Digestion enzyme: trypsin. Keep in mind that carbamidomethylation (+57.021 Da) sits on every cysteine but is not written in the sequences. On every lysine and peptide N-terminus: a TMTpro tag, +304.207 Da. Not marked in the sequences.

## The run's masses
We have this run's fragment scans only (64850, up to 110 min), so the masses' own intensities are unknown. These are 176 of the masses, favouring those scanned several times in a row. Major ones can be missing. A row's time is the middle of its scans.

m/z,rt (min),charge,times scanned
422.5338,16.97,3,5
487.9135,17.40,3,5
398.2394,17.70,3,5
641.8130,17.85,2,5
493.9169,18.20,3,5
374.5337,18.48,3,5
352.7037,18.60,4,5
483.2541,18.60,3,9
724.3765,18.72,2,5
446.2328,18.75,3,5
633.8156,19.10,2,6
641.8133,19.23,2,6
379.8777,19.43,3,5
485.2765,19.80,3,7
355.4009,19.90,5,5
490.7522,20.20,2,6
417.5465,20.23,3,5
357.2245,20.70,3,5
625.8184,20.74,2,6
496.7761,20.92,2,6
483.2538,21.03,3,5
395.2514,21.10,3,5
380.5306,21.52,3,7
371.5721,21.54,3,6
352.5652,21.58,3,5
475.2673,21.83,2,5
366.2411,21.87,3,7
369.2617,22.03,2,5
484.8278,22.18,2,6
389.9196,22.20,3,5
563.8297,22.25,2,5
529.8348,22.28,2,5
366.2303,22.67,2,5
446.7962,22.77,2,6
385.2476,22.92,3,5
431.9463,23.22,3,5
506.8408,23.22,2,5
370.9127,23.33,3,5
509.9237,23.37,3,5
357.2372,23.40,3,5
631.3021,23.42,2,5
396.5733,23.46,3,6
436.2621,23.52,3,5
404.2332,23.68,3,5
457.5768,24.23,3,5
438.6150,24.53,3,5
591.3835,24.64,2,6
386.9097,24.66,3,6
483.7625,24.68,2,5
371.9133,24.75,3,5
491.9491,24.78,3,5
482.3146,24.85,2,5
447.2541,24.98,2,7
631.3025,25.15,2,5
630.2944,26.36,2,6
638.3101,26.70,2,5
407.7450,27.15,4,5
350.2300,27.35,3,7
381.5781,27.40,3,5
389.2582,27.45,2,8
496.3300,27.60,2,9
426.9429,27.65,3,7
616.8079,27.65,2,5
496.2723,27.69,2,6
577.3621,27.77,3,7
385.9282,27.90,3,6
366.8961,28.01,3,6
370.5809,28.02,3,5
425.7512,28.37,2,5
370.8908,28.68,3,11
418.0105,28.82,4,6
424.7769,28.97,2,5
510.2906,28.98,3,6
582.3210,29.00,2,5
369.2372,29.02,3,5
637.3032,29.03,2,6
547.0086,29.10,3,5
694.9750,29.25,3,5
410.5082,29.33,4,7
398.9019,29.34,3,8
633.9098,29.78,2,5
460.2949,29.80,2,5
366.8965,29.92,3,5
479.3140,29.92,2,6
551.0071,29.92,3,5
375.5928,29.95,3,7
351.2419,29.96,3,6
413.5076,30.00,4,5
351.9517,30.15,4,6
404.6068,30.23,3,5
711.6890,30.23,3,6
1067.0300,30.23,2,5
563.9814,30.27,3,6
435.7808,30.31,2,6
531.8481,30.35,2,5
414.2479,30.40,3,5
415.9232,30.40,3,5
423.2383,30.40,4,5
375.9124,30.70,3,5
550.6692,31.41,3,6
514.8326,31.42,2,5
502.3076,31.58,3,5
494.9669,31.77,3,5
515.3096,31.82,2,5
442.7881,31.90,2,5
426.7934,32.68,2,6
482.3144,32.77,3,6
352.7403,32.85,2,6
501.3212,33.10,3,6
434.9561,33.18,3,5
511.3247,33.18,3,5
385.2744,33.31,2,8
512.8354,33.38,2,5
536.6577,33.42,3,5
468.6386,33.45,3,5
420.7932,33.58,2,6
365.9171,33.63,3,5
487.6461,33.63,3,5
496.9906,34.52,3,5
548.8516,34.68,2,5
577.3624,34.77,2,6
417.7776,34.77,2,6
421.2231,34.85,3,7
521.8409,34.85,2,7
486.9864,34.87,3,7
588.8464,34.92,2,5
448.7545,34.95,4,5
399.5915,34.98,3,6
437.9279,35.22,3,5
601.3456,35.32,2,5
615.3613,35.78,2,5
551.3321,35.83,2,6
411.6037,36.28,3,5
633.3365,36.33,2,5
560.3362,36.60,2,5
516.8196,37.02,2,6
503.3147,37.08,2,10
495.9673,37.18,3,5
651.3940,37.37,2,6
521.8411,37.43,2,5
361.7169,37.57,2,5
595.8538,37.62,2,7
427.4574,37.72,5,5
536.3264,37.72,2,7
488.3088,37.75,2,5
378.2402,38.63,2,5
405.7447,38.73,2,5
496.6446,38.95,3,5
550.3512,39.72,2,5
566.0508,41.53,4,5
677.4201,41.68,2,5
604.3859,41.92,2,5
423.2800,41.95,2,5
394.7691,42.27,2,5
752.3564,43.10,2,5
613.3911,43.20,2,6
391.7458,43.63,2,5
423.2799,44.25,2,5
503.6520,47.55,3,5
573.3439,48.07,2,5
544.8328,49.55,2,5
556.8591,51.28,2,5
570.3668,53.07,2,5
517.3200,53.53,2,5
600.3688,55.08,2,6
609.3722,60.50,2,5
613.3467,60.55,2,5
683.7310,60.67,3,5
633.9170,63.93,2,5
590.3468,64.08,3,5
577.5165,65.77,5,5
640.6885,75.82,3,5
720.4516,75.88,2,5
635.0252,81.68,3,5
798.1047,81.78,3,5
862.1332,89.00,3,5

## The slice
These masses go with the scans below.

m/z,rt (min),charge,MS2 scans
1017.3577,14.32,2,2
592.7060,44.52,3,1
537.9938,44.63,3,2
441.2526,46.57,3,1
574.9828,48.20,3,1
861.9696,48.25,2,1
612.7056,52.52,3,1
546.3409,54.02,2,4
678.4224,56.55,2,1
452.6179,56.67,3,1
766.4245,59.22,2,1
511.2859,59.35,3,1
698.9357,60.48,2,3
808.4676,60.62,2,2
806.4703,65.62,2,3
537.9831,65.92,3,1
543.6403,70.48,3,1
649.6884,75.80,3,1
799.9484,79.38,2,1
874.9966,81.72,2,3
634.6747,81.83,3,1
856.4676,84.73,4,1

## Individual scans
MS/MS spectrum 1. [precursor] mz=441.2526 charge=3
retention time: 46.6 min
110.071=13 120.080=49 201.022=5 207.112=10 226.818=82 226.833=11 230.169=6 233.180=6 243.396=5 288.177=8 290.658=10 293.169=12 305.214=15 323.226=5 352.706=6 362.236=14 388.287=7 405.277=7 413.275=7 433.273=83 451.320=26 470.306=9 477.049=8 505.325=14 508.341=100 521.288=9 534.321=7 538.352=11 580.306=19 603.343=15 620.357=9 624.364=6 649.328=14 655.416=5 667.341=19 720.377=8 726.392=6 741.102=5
Proposed peptide: GAM(ox)SFGK, 99%
Fragment matches:
120.08,Imm-F
305.21,tag ion
362.24,b_1
405.28,a_2
433.27,b_2
451.32,y_1
508.34,y_2
580.31,b_3
603.34,b_4-64
649.33,b_4-18
655.42,y_3
667.34,b_4

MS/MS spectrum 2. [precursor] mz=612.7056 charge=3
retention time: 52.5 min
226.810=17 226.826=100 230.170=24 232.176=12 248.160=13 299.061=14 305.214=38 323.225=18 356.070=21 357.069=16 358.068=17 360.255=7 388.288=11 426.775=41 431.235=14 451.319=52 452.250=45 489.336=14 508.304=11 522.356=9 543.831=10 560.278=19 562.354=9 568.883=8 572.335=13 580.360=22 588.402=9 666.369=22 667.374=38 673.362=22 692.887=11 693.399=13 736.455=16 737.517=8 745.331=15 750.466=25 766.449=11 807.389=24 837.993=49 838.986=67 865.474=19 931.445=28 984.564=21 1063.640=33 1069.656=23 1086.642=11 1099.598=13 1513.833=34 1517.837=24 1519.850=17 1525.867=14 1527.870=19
Proposed peptide: KDYAGLEK, 99%
Fragment matches:
305.21,tag ion
426.78,b_2^2
451.32,y_1
508.30,b_3^2
543.83,b_4^2
562.35,y_2-18
572.34,b_5^2
580.36,y_2
693.40,b_7^2
737.52,b_1
750.47,y_4
984.56,y_6
1086.64,b_4
1099.60,y_7

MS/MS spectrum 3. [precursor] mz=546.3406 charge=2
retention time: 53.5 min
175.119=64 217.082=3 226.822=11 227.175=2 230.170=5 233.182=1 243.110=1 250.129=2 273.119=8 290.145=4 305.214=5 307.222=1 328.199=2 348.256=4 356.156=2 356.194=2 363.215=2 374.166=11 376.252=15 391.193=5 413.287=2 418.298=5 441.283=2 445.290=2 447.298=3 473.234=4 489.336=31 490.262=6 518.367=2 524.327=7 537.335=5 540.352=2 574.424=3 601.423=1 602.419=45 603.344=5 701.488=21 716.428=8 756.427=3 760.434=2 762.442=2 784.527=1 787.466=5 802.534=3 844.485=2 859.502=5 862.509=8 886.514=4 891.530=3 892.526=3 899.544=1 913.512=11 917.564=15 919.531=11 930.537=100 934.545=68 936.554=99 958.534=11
Proposed peptide: ALIVTDR, 99%
Fragment matches:
175.12,y_1
273.12,y_2-17
290.15,y_2
305.21,tag ion
348.26,a_1
374.17,y_3-17
376.25,b_1
391.19,y_3
473.23,y_4-17
489.34,b_2
490.26,y_4
537.34,precursor-18^2
574.42,a_3
602.42,b_3
603.34,y_5
701.49,b_4
716.43,y_6
784.53,b_5-18
802.53,b_5
899.54,b_6-18
917.56,b_6

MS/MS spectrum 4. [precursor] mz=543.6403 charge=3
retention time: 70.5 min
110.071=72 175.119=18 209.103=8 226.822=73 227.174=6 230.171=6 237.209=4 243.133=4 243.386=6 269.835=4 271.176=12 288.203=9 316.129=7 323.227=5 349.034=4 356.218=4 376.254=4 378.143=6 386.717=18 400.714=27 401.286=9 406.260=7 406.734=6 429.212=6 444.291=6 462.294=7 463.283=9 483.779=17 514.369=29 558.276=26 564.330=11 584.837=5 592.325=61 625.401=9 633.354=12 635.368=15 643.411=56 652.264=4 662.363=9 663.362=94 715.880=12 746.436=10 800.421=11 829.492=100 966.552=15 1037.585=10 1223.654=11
Proposed peptide: TGEAHWEILLR, 99%
Fragment matches:
110.07,Imm-H
175.12,y_1
209.10,internal AH
227.17,internal IL
243.13,internal EI
271.18,y_2-17
288.20,y_2
316.13,internal WE
356.22,internal EIL
400.71,b_5^2
401.29,y_3
406.26,b_1
406.73,y_6-17^2
429.21,internal WEI
463.28,b_2
483.78,y_7^2
514.37,y_4
558.28,b_7^2
564.33,a_3
592.33,b_3
625.40,y_5-18
635.37,a_4
643.41,y_5
663.36,b_4
800.42,b_5
829.49,y_6
966.55,y_7
1037.59,y_8
1223.65,y_10

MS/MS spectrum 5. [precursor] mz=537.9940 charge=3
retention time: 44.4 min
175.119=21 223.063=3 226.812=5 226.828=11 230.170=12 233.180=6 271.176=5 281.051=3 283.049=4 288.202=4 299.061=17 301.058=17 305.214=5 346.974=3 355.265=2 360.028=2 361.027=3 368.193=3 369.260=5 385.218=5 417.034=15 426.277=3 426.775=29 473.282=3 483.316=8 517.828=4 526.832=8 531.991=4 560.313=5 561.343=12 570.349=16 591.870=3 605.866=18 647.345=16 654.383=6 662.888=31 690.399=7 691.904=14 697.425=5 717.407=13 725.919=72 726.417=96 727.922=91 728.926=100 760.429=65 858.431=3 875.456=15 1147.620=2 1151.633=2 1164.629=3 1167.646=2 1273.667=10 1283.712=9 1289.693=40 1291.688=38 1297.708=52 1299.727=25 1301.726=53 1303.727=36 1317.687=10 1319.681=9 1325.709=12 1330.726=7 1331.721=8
Proposed peptide: KDISSANLR, 99%
Fragment matches:
175.12,y_1
271.18,y_2-17
288.20,y_2
305.21,tag ion
369.26,b_1^2
385.22,y_3-17
426.78,b_2^2
473.28,y_4
483.32,b_3^2
517.83,b_4-18^2
526.83,b_4^2
531.99,precursor-18^3
560.31,y_5
561.34,b_5-18^2
570.35,b_5^2
605.87,b_6^2
647.35,y_6
662.89,b_7^2
760.43,y_7
858.43,y_8-17
875.46,y_8

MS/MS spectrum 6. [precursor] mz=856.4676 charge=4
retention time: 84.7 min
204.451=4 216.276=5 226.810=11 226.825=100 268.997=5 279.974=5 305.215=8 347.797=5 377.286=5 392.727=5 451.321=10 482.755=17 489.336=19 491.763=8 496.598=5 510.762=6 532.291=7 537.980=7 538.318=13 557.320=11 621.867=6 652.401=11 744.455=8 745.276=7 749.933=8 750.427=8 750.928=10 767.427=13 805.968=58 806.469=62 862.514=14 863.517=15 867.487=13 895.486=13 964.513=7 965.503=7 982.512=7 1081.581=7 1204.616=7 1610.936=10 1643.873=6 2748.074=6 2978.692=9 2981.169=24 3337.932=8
Proposed peptide: AIYDQSVESDSSLIPDVKPNVPWVR, 90%
Fragment matches:
305.22,tag ion
489.34,b_2
557.32,y_4
652.40,b_3
744.46,internal PDVK
767.43,b_4
805.97,y_11^2
806.47,y_11^2 iso1
862.51,y_12^2
867.49,y_7
895.49,b_5
964.51,b_6-18
982.51,b_6
1081.58,b_7
1610.94,y_11

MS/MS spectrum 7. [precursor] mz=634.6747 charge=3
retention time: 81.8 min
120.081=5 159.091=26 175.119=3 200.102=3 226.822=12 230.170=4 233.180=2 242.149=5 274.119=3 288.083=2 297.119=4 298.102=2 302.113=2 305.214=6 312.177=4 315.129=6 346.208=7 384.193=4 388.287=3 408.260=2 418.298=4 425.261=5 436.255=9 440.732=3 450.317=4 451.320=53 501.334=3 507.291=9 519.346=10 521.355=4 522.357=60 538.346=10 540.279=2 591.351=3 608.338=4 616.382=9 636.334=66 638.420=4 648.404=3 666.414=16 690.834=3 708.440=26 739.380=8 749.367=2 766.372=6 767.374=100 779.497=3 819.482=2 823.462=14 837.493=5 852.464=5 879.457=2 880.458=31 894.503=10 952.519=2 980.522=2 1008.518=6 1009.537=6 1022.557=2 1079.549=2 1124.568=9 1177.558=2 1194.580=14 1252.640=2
Proposed peptide: MAEMIQADWAK, 99%
Fragment matches:
159.09,Imm-W
200.10,internal QA
242.15,internal IQ
274.12,internal DW-28
302.11,internal DW
305.21,tag ion
315.13,internal QAD
346.21,y_3-17^2
408.26,a_1
436.26,b_1
451.32,y_1
507.29,b_2
522.36,y_2
608.34,a_3
636.33,b_3
708.44,y_3
739.38,a_4
749.37,b_4-18
767.37,b_4
823.46,y_4
852.46,a_5
880.46,b_5
894.50,y_5
980.52,a_6
1008.52,b_6
1022.56,y_6
1079.55,b_7
1177.56,b_8-17
1194.58,b_8
Probably co-isolated: ITFIDGDEGILLHR, 3+, precursor 635.02. Ions: y_1 175.12, y_2 312.18, y_3 425.26, b_2 519.35, y_4 538.35, b_3 666.41, b_4 779.50, y_7 837.49, y_8 952.52, y_9 1009.54, y_10 1124.57, b_9 1252.64

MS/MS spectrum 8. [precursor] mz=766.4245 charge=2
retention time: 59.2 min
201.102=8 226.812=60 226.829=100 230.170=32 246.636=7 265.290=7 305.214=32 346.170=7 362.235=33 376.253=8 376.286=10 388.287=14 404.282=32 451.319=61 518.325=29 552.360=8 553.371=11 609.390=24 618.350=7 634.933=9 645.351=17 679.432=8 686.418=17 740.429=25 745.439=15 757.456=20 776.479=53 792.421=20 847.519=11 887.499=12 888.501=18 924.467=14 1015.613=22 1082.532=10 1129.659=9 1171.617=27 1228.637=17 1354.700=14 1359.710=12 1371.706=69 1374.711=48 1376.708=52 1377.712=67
Proposed peptide: GPGEFMGTK, 99%
Fragment matches:
305.21,tag ion
362.24,b_1
451.32,y_1
609.39,y_3
645.35,b_4
740.43,y_4
792.42,b_5
887.50,y_5

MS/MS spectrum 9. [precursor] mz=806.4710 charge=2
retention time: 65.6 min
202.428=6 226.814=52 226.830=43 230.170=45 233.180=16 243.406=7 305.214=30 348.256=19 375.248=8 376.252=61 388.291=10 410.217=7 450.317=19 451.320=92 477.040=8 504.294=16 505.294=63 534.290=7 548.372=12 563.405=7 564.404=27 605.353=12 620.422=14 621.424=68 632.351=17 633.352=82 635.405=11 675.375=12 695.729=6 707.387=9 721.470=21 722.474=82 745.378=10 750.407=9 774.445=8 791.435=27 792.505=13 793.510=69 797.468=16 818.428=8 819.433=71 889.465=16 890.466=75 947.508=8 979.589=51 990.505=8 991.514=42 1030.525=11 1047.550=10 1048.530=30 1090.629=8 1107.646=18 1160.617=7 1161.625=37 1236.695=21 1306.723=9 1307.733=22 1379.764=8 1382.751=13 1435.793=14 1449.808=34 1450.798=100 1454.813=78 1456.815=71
Proposed peptide: AEQWATGLK, 99%
Fragment matches:
305.21,tag ion
348.26,a_1
376.25,b_1
451.32,y_1
505.29,b_2
564.40,y_2
605.35,a_3
621.42,y_3
633.35,b_3
722.47,y_4
791.44,a_4
793.51,y_5
797.47,precursor-18^2
819.43,b_4
890.47,b_5
979.59,y_6
991.51,b_6
1030.53,b_7-18
1048.53,b_7
1090.63,y_7-17
1107.65,y_7
1161.63,b_8
1236.70,y_8

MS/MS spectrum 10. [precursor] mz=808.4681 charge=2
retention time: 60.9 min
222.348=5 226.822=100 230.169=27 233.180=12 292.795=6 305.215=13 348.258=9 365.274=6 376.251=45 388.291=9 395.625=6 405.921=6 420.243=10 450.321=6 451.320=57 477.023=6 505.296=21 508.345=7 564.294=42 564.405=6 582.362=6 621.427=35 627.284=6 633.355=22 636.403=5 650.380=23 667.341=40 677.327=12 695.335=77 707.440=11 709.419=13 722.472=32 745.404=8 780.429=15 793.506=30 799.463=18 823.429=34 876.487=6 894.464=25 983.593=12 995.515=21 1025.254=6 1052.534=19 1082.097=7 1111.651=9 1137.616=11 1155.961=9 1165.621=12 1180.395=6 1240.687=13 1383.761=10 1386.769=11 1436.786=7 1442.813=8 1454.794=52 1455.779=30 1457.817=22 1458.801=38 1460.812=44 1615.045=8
Compared with scan 9, the neutral mass is about 3.99 Da heavier. Recurring here: that scan's b_1, b_2, b_3, y_1, y_2, y_3, y_4 and y_5. Shifted by that mass: that scan's b_4 to 823.43, b_5 to 894.46, b_6 to 995.52, b_7 to 1052.53, b_8 to 1165.62.
Proposed peptide: AEQW(kyn)ATGLK, 90%
Fragment matches:
305.22,tag ion
348.26,a_1
376.25,b_1
451.32,y_1
505.30,b_2
564.41,y_2
621.43,y_3
633.36,b_3
722.47,y_4
793.51,y_5
799.46,precursor-18^2
823.43,b_4
894.46,b_5
983.59,y_6
995.52,b_6
1052.53,b_7
1111.65,y_7
1165.62,b_8
1240.69,y_8

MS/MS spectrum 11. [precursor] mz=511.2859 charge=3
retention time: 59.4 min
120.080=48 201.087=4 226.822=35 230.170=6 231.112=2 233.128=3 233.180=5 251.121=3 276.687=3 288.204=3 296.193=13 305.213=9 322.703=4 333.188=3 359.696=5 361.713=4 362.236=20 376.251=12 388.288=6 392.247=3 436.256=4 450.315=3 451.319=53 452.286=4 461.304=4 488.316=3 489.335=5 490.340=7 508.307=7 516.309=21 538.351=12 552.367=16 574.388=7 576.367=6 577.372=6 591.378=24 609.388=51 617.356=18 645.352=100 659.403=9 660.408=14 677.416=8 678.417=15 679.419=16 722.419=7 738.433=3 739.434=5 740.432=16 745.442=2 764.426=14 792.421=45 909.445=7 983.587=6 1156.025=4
Same neutral mass as scan 8, in a different charge state and at about the same time. The peaks in common include scan 8's b_1, b_4, b_5, y_1, y_3 and y_4.
Proposed peptide: GPGEFMGTK, 99%
Fragment matches:
120.08,Imm-F
276.69,y_2^2
296.19,y_3-18^2
305.21,tag ion
361.71,y_4-18^2
362.24,b_1
451.32,y_1
488.32,a_3
516.31,b_3
552.37,y_2
591.38,y_3-18
609.39,y_3
617.36,a_4
645.35,b_4
722.42,y_4-18
740.43,y_4
764.43,a_5
792.42,b_5

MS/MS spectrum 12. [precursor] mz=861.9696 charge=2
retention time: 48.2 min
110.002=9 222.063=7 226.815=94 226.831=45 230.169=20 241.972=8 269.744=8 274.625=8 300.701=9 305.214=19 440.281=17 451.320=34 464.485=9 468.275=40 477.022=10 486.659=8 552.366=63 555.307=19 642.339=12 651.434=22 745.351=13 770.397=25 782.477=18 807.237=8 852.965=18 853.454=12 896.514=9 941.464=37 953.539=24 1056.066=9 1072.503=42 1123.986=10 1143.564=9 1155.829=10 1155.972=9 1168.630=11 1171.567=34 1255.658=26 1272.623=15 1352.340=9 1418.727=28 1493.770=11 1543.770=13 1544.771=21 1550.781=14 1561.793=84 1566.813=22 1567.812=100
Proposed peptide: YSSQGNMVTK, 99%
Fragment matches:
305.21,tag ion
440.28,a_1
451.32,y_1
468.28,b_1
552.37,y_2
555.31,b_2
642.34,b_3
651.43,y_3
770.40,b_4
782.48,y_4
852.97,precursor-18^2
853.45,precursor-17^2
896.51,y_5
941.46,b_6
953.54,y_6
1072.50,b_7
1168.63,y_8
1171.57,b_8
1255.66,y_9
1272.62,b_9

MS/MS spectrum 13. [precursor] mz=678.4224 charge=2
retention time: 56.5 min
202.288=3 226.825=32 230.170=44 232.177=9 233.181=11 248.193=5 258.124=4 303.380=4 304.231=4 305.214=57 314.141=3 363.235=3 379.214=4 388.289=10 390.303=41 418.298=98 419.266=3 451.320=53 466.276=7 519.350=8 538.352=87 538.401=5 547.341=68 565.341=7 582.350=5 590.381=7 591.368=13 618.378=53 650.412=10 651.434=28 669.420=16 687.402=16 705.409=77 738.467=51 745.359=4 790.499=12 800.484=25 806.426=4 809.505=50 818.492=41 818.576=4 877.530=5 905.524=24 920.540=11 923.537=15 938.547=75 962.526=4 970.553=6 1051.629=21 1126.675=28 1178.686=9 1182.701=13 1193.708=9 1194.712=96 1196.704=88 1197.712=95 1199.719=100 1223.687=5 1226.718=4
Proposed peptide: IEASISK, 99%
Fragment matches:
305.21,tag ion
390.30,a_1
418.30,b_1
451.32,y_1
519.35,a_2
538.35,y_2
547.34,b_2
590.38,a_3
618.38,b_3
651.43,y_3
669.42,precursor-18^2
687.40,b_4-18
705.41,b_4
738.47,y_4
790.50,a_5
800.48,b_5-18
809.51,y_5
818.49,b_5
877.53,a_6
905.52,b_6
920.54,y_6-18
938.55,y_6

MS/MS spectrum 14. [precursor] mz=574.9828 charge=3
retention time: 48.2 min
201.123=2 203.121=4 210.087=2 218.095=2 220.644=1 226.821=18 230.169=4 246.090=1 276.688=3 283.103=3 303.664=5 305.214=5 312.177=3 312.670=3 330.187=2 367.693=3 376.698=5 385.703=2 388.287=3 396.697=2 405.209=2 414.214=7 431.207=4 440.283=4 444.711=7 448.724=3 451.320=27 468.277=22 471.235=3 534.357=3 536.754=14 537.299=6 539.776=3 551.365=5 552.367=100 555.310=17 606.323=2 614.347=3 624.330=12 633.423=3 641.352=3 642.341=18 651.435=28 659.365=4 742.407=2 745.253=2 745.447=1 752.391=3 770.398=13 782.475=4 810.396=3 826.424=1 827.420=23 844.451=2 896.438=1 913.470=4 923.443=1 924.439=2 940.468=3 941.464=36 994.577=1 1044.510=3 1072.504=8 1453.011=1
Same neutral mass as scan 12, in a different charge state and at about the same time. Shared peaks include that scan's b_3, b_4, b_6, b_7, y_1, y_2, y_3 and y_4.
Proposed peptide: YSSQGNMVTK, 99%
Fragment matches:
201.12,internal VT
218.10,internal NM-28
246.09,internal NM
276.69,y_2^2
305.21,tag ion
440.28,a_1
451.32,y_1
468.28,b_1
534.36,y_2-18
537.30,b_2-18
552.37,y_2
555.31,b_2
614.35,a_3
624.33,b_3-18
633.42,y_3-18
642.34,b_3
651.44,y_3
742.41,a_4
752.39,b_4-18
770.40,b_4
782.48,y_4
810.40,b_5-17
827.42,b_5
913.47,a_6
924.44,b_6-17
941.46,b_6
1044.51,a_7
1072.50,b_7

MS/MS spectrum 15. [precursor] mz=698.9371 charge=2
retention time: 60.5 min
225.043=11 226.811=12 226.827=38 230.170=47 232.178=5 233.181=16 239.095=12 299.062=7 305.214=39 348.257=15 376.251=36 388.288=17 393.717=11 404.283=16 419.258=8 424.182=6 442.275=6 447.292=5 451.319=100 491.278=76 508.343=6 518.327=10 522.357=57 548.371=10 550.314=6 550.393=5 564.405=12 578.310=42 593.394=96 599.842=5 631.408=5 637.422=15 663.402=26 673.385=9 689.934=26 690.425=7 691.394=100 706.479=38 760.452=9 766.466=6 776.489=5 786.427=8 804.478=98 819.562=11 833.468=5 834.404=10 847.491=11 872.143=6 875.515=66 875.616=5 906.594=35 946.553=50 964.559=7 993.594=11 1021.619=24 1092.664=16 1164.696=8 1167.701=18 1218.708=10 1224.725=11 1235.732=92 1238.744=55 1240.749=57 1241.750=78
Proposed peptide: ADSLIAAK, 99%
Fragment matches:
305.21,tag ion
348.26,a_1
376.25,b_1
451.32,y_1
491.28,b_2
522.36,y_2
550.31,a_3
578.31,b_3
593.39,y_3
663.40,a_4
673.39,b_4-18
689.93,precursor-18^2
690.43,precursor-17^2
691.39,b_4
706.48,y_4
804.48,b_5
819.56,y_5
875.52,b_6
906.59,y_6
946.55,b_7
1021.62,y_7

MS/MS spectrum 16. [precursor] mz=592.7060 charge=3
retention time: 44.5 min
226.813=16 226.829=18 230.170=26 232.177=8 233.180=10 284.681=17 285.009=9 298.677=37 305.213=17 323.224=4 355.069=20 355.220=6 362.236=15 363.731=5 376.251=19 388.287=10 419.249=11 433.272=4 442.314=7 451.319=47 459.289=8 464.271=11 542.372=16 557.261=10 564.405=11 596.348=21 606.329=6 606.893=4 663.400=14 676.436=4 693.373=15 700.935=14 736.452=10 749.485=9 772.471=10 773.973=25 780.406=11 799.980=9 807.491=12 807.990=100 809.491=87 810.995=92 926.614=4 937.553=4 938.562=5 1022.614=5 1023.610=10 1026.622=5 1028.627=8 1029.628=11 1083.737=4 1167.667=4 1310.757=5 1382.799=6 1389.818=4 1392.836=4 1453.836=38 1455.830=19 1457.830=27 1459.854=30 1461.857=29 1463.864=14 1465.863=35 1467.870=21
Proposed peptide: ASTESIKK, 90%
Fragment matches:
305.21,tag ion
376.25,b_1
442.31,y_2^2
451.32,y_1
542.37,y_4^2
606.89,y_5^2
663.40,b_7^2
693.37,b_4
700.94,y_7^2
780.41,b_5
1083.74,y_4

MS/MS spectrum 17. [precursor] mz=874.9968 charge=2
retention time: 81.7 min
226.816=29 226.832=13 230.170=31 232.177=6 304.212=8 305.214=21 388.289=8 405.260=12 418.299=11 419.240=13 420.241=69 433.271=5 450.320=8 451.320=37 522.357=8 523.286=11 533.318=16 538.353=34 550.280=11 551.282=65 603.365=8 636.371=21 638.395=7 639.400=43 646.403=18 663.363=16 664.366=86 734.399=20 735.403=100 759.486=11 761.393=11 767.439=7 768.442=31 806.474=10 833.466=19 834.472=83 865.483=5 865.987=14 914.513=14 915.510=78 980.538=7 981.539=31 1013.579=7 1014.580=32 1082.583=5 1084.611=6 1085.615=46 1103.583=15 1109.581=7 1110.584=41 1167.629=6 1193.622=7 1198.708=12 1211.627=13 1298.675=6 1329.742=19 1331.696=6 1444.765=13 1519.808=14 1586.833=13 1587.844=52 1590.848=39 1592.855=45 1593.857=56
Proposed peptide: DMIAVFETSK, 90%
Fragment matches:
305.21,tag ion
420.24,b_1
451.32,y_1
523.29,a_2
538.35,y_2
551.28,b_2
636.37,a_3
639.40,y_3
664.37,b_3
735.40,b_4
768.44,y_4
806.47,a_5
834.47,b_5
865.99,precursor-18^2
915.51,y_5
981.54,b_6
1014.58,y_6
1082.58,a_7
1085.62,y_7
1110.58,b_7
1193.62,b_8-18
1198.71,y_8
1211.63,b_8
1329.74,y_9

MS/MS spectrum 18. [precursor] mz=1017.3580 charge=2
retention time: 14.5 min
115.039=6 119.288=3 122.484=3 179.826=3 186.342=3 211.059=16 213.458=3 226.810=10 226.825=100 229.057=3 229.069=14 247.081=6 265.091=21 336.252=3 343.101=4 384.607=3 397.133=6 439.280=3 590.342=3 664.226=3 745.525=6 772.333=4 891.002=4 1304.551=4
Proposed peptide: unknown

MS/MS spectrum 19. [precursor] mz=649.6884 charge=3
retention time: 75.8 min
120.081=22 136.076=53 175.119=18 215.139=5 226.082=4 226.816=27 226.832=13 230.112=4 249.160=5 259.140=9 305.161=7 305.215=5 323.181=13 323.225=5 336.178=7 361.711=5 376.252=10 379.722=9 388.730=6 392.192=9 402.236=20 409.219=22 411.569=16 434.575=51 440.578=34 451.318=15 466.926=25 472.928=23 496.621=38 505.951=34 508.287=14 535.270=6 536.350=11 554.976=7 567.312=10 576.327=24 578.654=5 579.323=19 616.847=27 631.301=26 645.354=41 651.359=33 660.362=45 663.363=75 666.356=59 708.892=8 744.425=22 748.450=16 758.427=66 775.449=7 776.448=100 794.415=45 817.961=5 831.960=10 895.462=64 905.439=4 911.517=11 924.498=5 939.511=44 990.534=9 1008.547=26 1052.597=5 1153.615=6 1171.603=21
Proposed peptide: AAESLYLTQSAVSFR, 99%
Fragment matches:
120.08,Imm-F
136.08,Imm-Y
175.12,y_1
215.14,internal LT
230.11,internal TQ
305.16,y_2-17
305.22,tag ion
376.25,b_1
392.19,y_3-17
409.22,y_3
508.29,y_4
576.33,b_3
579.32,y_5
645.35,b_4-18
663.36,b_4
666.36,y_6
748.45,a_5
776.45,b_5
794.42,y_7
895.46,y_8
911.52,a_6
939.51,b_6
990.53,y_9-18
1008.55,y_9
1052.60,b_7
1171.60,y_10

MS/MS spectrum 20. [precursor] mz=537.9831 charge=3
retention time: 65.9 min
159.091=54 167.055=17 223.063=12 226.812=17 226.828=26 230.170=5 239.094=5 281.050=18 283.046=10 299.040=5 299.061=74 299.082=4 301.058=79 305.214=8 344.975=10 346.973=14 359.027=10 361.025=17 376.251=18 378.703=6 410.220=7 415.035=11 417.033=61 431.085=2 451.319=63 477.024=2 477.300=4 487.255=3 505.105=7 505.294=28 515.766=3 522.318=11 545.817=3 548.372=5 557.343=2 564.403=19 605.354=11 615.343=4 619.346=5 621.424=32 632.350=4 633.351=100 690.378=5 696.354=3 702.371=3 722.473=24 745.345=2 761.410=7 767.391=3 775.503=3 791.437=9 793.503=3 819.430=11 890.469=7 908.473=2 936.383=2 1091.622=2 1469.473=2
The same neutral mass as scan 9, in a different charge state and at about the same time. Shared peaks include scan 9's b_3, b_4, b_5, y_1, y_2, y_3, y_4 and y_5.
Proposed peptide: AEQWATGLK, 99%
Fragment matches:
159.09,Imm-W
305.21,tag ion
376.25,b_1
451.32,y_1
477.30,a_2
505.29,b_2
545.82,y_7-17^2
564.40,y_2
605.35,a_3
615.34,b_3-18
621.42,y_3
633.35,b_3
722.47,y_4
775.50,y_5-18
791.44,a_4
793.50,y_5
819.43,b_4
890.47,b_5

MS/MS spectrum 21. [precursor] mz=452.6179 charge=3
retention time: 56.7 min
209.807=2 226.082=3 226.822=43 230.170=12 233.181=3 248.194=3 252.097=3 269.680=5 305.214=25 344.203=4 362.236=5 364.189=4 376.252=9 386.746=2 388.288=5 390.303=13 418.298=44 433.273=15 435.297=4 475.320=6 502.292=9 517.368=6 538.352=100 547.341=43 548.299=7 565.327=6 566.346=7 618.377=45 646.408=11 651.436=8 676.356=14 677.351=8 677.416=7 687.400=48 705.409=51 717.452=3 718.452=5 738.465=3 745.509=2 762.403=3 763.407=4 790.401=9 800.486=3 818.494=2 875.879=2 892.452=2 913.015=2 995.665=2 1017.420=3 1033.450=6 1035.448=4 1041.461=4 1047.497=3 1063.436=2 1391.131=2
The same neutral mass as scan 13, at another charge and at about the same time. Shared peaks include scan 13's b_1, b_2, b_3, b_4, b_5, y_2, y_3 and y_4.
Proposed peptide: IEASISK, 90%
Fragment matches:
269.68,y_2^2
305.21,tag ion
390.30,a_1
418.30,b_1
538.35,y_2
547.34,b_2
618.38,b_3
651.44,y_3
677.42,a_4
687.40,b_4-18
705.41,b_4
738.47,y_4
800.49,b_5-18
818.49,b_5

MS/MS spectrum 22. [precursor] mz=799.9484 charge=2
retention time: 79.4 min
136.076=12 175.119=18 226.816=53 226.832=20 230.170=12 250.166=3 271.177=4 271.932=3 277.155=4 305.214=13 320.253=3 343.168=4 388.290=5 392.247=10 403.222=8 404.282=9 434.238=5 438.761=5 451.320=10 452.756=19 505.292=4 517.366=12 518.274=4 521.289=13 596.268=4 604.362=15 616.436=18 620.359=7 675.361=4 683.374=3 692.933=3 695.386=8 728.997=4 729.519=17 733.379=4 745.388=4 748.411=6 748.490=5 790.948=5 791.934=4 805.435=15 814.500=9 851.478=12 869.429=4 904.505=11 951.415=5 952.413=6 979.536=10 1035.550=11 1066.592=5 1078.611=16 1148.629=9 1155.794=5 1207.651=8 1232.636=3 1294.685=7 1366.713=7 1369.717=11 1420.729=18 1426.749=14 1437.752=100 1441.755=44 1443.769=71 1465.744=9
Proposed peptide: SEVQGVMLYLR, 99%
Fragment matches:
136.08,Imm-Y
175.12,y_1
271.18,y_2-17
305.21,tag ion
392.25,b_1
434.24,y_3-17
521.29,b_2
620.36,b_3
695.39,y_5
748.41,b_4
790.95,precursor-18^2
805.44,b_5
851.48,y_7
904.51,b_6
979.54,y_8
1035.55,b_7
1078.61,y_9
1148.63,b_8
1207.65,y_10
1294.69,b_9-17

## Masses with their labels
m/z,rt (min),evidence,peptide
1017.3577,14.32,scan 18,unassigned
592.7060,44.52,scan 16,ASTESIKK
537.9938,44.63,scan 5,KDISSANLR
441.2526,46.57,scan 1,GAM(ox)SFGK
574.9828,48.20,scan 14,YSSQGNMVTK
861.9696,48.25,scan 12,YSSQGNMVTK
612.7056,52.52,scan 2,KDYAGLEK
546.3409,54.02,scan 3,ALIVTDR
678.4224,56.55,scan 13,IEASISK
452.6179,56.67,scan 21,IEASISK
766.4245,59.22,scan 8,GPGEFMGTK
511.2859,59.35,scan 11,GPGEFMGTK
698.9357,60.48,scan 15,ADSLIAAK
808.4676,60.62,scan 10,AEQW(kyn)ATGLK
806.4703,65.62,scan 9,AEQWATGLK
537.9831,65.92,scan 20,AEQWATGLK
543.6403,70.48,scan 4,TGEAHWEILLR
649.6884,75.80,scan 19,AAESLYLTQSAVSFR
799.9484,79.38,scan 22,SEVQGVMLYLR
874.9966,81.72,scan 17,DMIAVFETSK
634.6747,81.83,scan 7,MAEMIQADWAK
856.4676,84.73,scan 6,AIYDQSVESDSSLIPDVKPNVPWVR